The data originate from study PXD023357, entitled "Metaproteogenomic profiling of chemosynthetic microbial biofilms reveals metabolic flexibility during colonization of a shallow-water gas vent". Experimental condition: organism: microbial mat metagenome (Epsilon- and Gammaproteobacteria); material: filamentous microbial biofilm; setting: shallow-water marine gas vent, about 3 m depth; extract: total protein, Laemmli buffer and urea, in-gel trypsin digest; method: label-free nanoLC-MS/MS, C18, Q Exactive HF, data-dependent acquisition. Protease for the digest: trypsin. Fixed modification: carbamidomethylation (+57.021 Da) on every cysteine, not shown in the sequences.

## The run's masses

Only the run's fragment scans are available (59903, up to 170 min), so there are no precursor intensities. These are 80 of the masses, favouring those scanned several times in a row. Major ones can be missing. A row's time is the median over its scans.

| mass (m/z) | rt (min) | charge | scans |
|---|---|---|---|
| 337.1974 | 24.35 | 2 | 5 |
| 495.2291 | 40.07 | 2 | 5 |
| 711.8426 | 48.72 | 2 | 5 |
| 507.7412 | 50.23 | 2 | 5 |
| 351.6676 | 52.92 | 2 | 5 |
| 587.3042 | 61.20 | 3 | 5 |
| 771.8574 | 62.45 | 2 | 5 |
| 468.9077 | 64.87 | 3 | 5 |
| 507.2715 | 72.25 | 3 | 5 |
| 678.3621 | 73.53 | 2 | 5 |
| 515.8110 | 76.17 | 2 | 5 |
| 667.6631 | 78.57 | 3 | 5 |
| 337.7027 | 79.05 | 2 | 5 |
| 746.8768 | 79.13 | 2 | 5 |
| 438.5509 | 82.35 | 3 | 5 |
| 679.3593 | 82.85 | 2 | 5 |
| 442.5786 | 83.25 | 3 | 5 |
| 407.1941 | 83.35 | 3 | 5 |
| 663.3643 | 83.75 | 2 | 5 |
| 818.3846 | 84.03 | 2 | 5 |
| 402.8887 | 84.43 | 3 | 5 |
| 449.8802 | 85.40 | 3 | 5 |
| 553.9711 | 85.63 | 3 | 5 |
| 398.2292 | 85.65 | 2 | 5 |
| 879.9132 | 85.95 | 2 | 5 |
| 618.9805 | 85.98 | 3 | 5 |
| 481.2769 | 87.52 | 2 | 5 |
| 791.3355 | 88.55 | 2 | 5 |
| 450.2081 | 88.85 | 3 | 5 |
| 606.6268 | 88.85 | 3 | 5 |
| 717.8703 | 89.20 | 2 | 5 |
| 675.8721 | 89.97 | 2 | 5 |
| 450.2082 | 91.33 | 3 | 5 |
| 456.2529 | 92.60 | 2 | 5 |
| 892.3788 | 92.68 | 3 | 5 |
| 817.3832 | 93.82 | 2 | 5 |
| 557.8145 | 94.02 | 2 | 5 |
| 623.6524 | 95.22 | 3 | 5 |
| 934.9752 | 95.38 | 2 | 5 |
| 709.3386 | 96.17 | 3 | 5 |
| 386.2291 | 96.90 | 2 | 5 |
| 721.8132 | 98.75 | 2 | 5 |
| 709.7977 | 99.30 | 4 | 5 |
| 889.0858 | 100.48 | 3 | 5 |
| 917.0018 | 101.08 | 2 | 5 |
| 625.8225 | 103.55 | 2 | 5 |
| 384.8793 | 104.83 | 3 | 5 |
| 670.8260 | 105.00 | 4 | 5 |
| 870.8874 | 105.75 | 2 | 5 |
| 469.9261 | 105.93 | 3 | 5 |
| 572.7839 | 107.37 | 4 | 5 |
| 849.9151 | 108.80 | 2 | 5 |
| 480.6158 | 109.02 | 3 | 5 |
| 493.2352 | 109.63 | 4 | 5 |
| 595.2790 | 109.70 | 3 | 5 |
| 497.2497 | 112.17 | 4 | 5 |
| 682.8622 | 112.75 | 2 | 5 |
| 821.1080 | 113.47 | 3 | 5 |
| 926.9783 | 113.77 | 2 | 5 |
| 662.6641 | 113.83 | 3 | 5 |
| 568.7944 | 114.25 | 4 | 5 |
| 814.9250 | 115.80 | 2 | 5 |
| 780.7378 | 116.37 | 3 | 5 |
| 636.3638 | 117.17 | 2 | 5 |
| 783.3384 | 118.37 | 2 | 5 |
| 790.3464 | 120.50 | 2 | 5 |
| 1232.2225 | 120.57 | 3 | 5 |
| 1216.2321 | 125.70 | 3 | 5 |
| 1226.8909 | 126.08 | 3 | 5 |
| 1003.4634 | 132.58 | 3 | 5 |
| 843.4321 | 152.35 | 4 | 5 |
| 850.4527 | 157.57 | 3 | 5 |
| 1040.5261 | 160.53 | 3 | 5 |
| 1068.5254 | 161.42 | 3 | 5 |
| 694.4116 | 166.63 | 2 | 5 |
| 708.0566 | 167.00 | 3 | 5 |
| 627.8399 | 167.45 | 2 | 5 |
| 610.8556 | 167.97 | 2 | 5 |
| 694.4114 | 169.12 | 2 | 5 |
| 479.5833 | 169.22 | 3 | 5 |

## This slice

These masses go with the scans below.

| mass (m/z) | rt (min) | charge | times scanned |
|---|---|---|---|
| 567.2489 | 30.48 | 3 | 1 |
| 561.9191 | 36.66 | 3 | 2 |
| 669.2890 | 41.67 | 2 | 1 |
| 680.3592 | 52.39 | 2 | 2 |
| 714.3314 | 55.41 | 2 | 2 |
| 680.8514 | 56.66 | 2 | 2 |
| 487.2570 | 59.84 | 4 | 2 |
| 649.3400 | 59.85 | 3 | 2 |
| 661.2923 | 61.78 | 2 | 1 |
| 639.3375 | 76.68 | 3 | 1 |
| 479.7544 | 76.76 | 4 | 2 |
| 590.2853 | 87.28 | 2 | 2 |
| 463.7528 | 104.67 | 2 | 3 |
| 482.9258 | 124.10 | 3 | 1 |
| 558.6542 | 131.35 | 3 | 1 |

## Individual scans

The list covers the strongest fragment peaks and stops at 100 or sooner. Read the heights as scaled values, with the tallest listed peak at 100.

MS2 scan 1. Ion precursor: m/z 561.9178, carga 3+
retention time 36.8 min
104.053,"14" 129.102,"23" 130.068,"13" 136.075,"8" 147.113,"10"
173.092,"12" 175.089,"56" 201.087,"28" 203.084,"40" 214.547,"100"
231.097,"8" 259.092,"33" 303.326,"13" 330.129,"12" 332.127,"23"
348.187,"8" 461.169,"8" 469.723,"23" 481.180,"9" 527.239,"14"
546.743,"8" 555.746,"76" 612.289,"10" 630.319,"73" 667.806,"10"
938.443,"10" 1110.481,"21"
Assignment: MAEEIGN[+0.9840]GGGHPNASGGK - very strong, 99%
Peaks accounted for:
147.113 y1 +K
348.187 y4 +SGG
630.319 y7 +PNA
938.443 y11
469.723 y11(2+)
527.239 y12(2+) +N[+0.9840]
1110.481 y13 +G
555.746 y13(2+)
612.289 y14(2+) +I
203.084 b2 +MA
332.127 b3 +E
461.169 b4 +E
129.102 y1-H2O
546.743 y13-H2O(2+)
667.806 y15-H2O(2+)
175.089 a2
173.092 internal-AE-CO
201.087 internal-AE
231.097 internal-EE-CO
259.092 internal-EE
330.129 internal-AEE
104.053 imm(M)

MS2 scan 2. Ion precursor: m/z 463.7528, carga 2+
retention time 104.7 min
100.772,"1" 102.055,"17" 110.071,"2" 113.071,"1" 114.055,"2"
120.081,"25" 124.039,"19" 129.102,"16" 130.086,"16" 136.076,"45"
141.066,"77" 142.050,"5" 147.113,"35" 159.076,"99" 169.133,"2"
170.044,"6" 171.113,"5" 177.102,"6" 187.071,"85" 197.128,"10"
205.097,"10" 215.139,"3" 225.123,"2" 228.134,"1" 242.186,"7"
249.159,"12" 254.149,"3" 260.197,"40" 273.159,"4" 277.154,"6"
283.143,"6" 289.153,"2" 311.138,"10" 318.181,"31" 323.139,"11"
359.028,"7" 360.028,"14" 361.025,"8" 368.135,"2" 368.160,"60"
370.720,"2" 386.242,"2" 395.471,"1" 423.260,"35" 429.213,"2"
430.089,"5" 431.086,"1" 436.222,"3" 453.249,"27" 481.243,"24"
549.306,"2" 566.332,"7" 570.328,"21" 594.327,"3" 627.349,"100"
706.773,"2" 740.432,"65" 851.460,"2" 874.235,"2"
Assignment: GELGFYIK - very strong, 98%
Peaks accounted for:
147.113 y1 +K
260.197 y2 +I
423.260 y3 +Y
570.328 y4 +F
627.349 y5 +G
740.432 y6 +L
370.720 y6(2+)
187.071 b2 +GE
129.102 y1-H2O
130.086 y1-NH3
242.186 y2-H2O
277.154 y4-NH3(2+)
851.460 y7-H2O
159.076 a2
171.113 internal-LG
177.102 internal-GF-CO
205.097 internal-GF
283.143 internal-FY-CO
311.138 internal-FY
318.181 internal-LGF
368.160 internal-GFY
481.243 internal-LGFY
102.055 imm(E)
120.081 imm(F)
136.076 imm(Y)

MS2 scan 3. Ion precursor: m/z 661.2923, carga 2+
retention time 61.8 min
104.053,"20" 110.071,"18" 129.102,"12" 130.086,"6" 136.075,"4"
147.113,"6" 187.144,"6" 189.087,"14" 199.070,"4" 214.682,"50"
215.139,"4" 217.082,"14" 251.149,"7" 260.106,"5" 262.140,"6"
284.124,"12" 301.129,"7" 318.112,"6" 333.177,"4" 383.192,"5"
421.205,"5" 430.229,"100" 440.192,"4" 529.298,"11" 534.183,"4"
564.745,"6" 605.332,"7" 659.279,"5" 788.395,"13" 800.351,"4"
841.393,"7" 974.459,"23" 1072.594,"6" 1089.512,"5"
Assignment: DTMGEMQVPADK - very strong, 99%
Peaks accounted for:
147.113 y1 +K
262.140 y2 +D
333.177 y3 +A
430.229 y4 +P
529.298 y5 +V
788.395 y7 +MQ
974.459 y9 +GE
217.082 b2 +DT
534.183 b5 +MGE
129.102 y1-H2O
130.086 y1-NH3
199.070 b2-H2O
189.087 a2
260.106 internal-MQ
284.124 internal-PAD
318.112 internal-MGE
383.192 internal-VPAD
104.053 imm(M)

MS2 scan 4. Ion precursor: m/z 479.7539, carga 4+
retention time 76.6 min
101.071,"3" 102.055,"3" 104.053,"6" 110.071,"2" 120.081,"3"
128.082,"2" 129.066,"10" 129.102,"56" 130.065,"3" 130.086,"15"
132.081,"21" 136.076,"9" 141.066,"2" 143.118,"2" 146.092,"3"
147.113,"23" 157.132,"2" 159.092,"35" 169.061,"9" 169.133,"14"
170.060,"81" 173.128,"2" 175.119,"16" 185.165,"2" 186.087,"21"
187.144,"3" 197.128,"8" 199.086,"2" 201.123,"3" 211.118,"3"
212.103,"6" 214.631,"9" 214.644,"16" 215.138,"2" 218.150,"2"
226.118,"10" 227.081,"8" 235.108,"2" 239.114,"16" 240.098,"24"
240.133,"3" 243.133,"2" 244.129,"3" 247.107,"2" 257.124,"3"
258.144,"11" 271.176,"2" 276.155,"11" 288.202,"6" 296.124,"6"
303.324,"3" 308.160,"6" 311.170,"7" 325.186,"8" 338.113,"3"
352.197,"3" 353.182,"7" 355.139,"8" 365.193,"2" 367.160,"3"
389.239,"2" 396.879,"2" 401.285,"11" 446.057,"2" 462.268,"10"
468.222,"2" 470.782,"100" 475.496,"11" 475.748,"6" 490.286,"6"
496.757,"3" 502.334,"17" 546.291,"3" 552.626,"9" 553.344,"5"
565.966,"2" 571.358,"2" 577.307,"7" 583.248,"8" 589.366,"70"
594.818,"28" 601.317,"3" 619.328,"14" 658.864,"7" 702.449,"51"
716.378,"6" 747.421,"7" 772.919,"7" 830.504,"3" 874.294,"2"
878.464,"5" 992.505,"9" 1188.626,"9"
Assignment: WGQLDKPVNMKETIEK - very strong, 99%
Peaks accounted for:
147.113 y1 +K
276.155 y2 +E
389.239 y3 +I
490.286 y4 +T
619.328 y5 +E
747.421 y6 +K
878.464 y7 +M
992.505 y8 +N
496.757 y8(2+)
546.291 y9(2+) +V
1188.626 y10 +P
594.818 y10(2+)
396.879 y10(3+)
658.864 y11(2+) +K
716.378 y12(2+) +D
772.919 y13(2+) +L
577.307 y15(3+) +GQ
129.102 y1-H2O
130.086 y1-NH3
258.144 y2-H2O
601.317 y5-H2O
355.139 b3-NH3
468.222 b4-NH3
583.248 b5-NH3
475.496 parent-NH3(4+)
311.170 internal-PVN
101.071 imm(Q)
102.055 imm(E)
104.053 imm(M)
159.092 imm(W)
475.748 parent-NH3(4+)+i

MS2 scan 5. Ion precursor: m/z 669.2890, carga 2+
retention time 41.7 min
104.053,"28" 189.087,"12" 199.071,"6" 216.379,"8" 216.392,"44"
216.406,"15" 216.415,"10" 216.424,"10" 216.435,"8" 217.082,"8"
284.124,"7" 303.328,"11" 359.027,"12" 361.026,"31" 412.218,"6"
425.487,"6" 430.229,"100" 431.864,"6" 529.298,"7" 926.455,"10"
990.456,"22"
Compared with scan 3, the neutral mass is about 15.99 Da heavier. Recurring here: that scan's b2, y4 and y5. Moved by the same mass: that scan's y9 to 990.456.
Assignment: DTMGEM[+15.9949]QVPADK - strong, 90%
Peaks accounted for:
430.229 y4
529.298 y5 +V
990.456 y9
217.082 b2 +DT
412.218 y4-H2O
926.455 y9-CH4SO
199.071 b2-H2O
189.087 a2
284.124 internal-PAD
104.053 imm(M)

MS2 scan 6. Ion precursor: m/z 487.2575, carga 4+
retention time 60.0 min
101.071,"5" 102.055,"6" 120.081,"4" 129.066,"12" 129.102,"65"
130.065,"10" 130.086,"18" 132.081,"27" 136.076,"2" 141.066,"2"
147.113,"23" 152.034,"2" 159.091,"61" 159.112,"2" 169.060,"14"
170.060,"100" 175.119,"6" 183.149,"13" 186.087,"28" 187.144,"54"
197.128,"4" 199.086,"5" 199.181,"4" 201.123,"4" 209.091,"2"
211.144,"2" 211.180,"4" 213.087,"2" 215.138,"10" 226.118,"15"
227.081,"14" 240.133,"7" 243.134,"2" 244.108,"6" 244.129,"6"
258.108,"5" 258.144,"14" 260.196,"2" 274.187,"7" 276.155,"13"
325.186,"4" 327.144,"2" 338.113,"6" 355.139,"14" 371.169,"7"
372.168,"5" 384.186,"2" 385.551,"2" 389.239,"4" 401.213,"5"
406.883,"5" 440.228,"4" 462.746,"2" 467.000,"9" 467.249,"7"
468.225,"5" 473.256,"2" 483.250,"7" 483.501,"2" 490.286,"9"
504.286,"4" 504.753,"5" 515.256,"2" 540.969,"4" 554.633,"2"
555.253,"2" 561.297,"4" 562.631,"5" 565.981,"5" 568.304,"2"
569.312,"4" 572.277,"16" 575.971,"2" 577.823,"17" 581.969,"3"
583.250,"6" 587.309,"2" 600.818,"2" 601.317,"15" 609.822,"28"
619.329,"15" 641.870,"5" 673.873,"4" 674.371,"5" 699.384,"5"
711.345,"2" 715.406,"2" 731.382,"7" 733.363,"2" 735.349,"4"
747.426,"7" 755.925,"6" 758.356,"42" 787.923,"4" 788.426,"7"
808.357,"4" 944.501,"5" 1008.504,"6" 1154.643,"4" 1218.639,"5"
Assignment: no confident match

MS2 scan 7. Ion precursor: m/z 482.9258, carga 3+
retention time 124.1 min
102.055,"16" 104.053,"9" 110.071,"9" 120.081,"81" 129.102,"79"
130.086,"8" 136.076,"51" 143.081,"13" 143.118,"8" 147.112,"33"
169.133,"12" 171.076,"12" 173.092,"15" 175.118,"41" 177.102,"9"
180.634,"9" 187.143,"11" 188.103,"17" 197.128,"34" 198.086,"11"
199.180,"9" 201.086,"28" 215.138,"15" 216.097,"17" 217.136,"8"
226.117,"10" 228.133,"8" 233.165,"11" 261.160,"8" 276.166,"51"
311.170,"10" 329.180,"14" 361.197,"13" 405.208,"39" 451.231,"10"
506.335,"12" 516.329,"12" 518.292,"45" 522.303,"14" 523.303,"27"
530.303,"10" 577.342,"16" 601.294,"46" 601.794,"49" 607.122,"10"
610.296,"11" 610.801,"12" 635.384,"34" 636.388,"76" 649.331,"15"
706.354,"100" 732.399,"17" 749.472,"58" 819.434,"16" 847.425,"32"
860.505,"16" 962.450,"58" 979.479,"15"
Assignment: AEVTGVALGMIETR - very strong, 99%
Peaks accounted for:
175.118 y1 +R
276.166 y2 +T
405.208 y3 +E
518.292 y4 +I
649.331 y5 +M
706.354 y6 +G
819.434 y7 +L
201.086 b2 +AE
173.092 a2
228.133 internal-GVA
329.180 internal-TGVA
102.055 imm(E)
104.053 imm(M)

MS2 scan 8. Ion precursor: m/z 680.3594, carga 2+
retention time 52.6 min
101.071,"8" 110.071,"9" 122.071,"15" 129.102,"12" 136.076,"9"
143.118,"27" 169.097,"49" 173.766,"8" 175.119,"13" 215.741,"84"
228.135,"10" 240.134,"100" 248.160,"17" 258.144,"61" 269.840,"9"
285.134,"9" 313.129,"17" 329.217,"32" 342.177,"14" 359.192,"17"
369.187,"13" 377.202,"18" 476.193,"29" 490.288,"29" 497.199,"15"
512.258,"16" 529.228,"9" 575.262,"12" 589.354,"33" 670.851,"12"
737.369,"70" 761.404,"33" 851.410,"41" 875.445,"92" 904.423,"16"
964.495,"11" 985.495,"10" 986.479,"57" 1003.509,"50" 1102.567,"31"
Assignment: VSAVQNGDVIETK - very strong, 99%
Peaks accounted for:
248.160 y2 +TK
377.202 y3 +E
490.288 y4 +I
589.354 y5 +V
761.404 y7 +GD
875.445 y8 +N
1003.509 y9 +Q
1102.567 y10 +V
258.144 b3 +VSA
129.102 y1-H2O
359.192 y3-H2O
985.495 y9-H2O
986.479 y9-NH3
169.097 b2-H2O
240.134 b3-H2O
228.135 internal-VQ
342.177 internal-VQN
101.071 imm(Q)

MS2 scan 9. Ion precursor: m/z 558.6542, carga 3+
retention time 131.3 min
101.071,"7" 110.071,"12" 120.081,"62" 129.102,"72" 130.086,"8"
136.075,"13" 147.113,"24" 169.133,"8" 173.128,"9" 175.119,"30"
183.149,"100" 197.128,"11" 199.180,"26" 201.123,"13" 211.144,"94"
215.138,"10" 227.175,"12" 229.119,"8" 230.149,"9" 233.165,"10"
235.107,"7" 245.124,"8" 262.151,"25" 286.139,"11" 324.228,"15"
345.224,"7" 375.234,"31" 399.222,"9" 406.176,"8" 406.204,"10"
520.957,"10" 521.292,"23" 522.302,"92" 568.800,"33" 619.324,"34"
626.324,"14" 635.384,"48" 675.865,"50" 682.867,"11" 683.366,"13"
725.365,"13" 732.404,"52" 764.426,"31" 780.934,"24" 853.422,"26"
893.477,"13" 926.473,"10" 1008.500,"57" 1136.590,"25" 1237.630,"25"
Assignment: IPLLTKEEEVFLSR - very strong, 99%
Peaks accounted for:
175.119 y1 +R
262.151 y2 +S
375.234 y3 +L
522.302 y4 +F
1008.500 y8
1136.590 y9 +K
568.800 y9(2+)
1237.630 y10 +T
619.324 y10(2+)
675.865 y11(2+) +L
732.404 y12(2+) +L
780.934 y13(2+) +P
520.957 y13(3+)
211.144 b2 +IP
324.228 b3 +L
245.124 y2-NH3
183.149 a2
173.128 internal-LS-CO
197.128 internal-LT-H2O
199.180 internal-LL-CO
201.123 internal-LS
215.138 internal-LT
227.175 internal-LL
229.119 internal-EV
230.149 internal-TK
120.081 imm(F)

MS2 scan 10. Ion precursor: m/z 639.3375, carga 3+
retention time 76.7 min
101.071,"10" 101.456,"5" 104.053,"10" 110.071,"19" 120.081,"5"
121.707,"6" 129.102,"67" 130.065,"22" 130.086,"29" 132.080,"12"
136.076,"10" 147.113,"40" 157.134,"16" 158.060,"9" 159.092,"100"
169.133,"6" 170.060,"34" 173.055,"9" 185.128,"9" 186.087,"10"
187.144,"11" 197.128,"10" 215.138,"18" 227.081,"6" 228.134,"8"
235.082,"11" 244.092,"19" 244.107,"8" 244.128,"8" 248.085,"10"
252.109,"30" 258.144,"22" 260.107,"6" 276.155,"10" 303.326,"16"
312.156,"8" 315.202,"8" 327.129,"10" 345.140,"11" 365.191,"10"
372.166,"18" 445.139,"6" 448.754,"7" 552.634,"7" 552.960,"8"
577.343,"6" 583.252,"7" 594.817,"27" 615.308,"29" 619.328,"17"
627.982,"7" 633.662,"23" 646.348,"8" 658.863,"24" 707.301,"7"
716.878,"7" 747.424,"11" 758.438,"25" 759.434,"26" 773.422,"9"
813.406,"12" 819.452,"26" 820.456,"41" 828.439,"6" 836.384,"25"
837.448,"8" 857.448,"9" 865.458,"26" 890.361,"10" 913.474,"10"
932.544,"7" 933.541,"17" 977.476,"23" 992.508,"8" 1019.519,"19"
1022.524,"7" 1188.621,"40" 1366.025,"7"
Same neutral mass as scan 4, in a different charge state and at about the same time. Recurring here: scan 4's y1, y2, y5, y6, y8, y10, y10(2+) and y11(2+).
Assignment: WGQLDKPVNMKETIEK - very strong, 99%
Peaks accounted for:
147.113 y1 +K
276.155 y2 +E
619.328 y5 +ETI
747.424 y6 +K
992.508 y8 +NM
1188.621 y10 +PV
594.817 y10(2+)
658.863 y11(2+) +K
865.458 y15(2+)
244.107 b2 +WG
372.166 b3 +Q
129.102 y1-H2O
130.086 y1-NH3
258.144 y2-H2O
828.439 y14-NH3(2+)
583.252 b5-NH3
633.662 parent-NH3(3+)
101.071 imm(Q)
104.053 imm(M)
159.092 imm(W)

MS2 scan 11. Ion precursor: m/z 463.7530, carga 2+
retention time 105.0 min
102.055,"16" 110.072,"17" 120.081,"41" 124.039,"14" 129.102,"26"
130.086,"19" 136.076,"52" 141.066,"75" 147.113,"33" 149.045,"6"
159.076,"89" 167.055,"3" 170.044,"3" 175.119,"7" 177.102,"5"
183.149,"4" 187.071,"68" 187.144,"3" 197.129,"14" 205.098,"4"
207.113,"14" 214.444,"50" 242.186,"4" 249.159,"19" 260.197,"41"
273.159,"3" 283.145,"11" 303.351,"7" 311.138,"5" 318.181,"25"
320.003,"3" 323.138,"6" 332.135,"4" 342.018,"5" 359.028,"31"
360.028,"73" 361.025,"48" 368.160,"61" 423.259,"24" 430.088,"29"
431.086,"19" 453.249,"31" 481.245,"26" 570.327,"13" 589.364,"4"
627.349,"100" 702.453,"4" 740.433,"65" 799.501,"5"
The same precursor as scan 2 and at about the same time. Shared peaks include that scan's b2, y1, y2, y3, y4, y5 and y6.
Assignment: GELGFYIK - very strong, 98%
Peaks accounted for:
147.113 y1 +K
260.197 y2 +I
423.259 y3 +Y
570.327 y4 +F
627.349 y5 +G
740.433 y6 +L
187.071 b2 +GE
129.102 y1-H2O
130.086 y1-NH3
242.186 y2-H2O
159.076 a2
177.102 internal-GF-CO
205.098 internal-GF
283.145 internal-FY-CO
311.138 internal-FY
318.181 internal-LGF
368.160 internal-GFY
481.245 internal-LGFY
102.055 imm(E)
120.081 imm(F)
136.076 imm(Y)

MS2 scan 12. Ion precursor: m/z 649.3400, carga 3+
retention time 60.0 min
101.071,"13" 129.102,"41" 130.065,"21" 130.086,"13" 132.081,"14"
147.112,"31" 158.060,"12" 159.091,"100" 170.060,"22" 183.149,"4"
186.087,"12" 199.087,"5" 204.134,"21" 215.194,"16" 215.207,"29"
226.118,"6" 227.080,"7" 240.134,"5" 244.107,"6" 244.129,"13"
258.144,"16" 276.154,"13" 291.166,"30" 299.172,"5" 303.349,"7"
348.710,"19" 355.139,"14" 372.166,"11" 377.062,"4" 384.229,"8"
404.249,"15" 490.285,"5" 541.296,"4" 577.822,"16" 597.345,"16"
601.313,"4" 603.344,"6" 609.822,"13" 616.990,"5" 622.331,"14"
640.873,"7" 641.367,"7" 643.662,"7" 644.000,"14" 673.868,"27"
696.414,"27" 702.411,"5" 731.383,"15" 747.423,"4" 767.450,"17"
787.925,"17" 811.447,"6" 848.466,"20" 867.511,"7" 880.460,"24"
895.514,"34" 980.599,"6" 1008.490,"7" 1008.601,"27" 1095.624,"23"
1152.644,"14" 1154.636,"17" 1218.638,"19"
Assignment: none found

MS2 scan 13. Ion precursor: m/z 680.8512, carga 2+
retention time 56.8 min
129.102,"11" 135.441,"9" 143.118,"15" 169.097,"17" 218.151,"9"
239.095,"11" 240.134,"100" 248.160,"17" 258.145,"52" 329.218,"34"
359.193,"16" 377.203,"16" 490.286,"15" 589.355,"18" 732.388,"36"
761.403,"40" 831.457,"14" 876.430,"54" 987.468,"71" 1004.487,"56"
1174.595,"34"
Relative to scan 8, the neutral mass is about 0.98 Da heavier. Recurring here: scan 8's b3, y2, y3, y4, y5 and y7. Moved by the same mass: that scan's y8 to 876.430, y9 to 1004.487.
Assignment: VSAVQN[+0.9840]GDVIETK - very strong, 99%
Peaks accounted for:
248.160 y2 +TK
377.203 y3 +E
490.286 y4 +I
589.355 y5 +V
761.403 y7 +GD
876.430 y8 +N[+0.9840]
1004.487 y9 +Q
1174.595 y11 +AV
258.145 b3 +VSA
129.102 y1-H2O
359.193 y3-H2O
987.468 y9-NH3
169.097 b2-H2O
240.134 b3-H2O

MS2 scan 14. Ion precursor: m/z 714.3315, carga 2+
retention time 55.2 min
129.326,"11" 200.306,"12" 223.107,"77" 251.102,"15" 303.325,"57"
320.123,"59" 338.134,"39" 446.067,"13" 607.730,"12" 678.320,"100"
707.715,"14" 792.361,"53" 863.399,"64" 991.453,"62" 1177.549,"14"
Assignment: SYSVQANPEGGRY - very strong, 99%
Peaks accounted for:
678.320 y6
792.361 y7 +N
863.399 y8 +A
991.453 y9 +Q
1177.549 y11 +SV
251.102 b2 +SY
338.134 b3 +S
320.123 b3-H2O
223.107 a2

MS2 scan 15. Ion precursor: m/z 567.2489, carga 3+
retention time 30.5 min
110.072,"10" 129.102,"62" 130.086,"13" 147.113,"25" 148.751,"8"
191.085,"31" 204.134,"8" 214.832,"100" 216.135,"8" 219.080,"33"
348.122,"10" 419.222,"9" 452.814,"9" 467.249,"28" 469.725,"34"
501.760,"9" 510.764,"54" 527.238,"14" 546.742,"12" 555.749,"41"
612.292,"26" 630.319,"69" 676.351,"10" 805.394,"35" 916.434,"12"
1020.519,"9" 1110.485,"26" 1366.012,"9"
Against scan 1, this peptide measures about 15.99 Da heavier. The peaks in common include that scan's y1, y7, y11(2+), y12(2+), y13, y13(2+) and y14(2+). Shifted by that mass: scan 1's b2 to 219.080, b3 to 348.122.
Assignment: M[+15.9949]AEEIGN[+0.9840]GGGHPNASGGK - very strong, 98%
Peaks accounted for:
147.113 y1 +K
204.134 y2 +G
419.222 y5 +ASG
630.319 y7 +PN
469.725 y11(2+)
527.238 y12(2+) +N[+0.9840]
1110.485 y13 +G
555.749 y13(2+)
612.292 y14(2+) +I
219.080 b2 +M[+15.9949]A
348.122 b3 +E
129.102 y1-H2O
130.086 y1-NH3
546.742 y13-H2O(2+)
191.085 a2
110.072 imm(H)

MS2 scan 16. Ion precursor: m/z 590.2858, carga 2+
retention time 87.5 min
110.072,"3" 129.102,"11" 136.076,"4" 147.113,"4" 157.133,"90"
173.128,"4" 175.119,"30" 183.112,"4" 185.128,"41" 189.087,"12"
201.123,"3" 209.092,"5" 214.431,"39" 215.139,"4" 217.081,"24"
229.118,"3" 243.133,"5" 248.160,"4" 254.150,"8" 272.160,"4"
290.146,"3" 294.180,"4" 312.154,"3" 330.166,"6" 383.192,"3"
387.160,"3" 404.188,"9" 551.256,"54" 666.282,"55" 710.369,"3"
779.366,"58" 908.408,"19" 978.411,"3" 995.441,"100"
Assignment: ALSELDFNDR - very strong, 99%
Peaks accounted for:
175.119 y1 +R
290.146 y2 +D
404.188 y3 +N
551.256 y4 +F
666.282 y5 +D
779.366 y6 +L
908.408 y7 +E
995.441 y8 +S
185.128 b2 +AL
272.160 b3 +S
387.160 y3-NH3
978.411 y8-NH3
254.150 b3-H2O
383.192 b4-H2O
157.133 a2
173.128 internal-LS-CO
183.112 internal-LS-H2O
189.087 internal-SE-CO
201.123 internal-LS
215.139 internal-EL-CO
217.081 internal-SE
229.118 internal-LD
243.133 internal-EL
312.154 internal-LSE-H2O
330.166 internal-LSE

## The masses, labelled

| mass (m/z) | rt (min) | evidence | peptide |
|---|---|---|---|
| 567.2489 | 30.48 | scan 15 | M[+15.9949]AEEIGN[+0.9840]GGGHPNASGGK |
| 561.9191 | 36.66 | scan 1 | MAEEIGN[+0.9840]GGGHPNASGGK |
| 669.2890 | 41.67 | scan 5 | DTMGEM[+15.9949]QVPADK |
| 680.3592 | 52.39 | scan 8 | VSAVQNGDVIETK |
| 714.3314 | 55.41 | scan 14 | SYSVQANPEGGRY |
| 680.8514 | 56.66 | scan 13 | VSAVQN[+0.9840]GDVIETK |
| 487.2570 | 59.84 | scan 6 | not assigned |
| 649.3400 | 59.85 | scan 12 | not assigned |
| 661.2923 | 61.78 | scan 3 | DTMGEMQVPADK |
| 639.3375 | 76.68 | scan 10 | WGQLDKPVNMKETIEK |
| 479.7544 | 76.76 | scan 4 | WGQLDKPVNMKETIEK |
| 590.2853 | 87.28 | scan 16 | ALSELDFNDR |
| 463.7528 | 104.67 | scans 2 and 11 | GELGFYIK |
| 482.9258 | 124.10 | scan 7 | AEVTGVALGMIETR |
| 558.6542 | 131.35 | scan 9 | IPLLTKEEEVFLSR |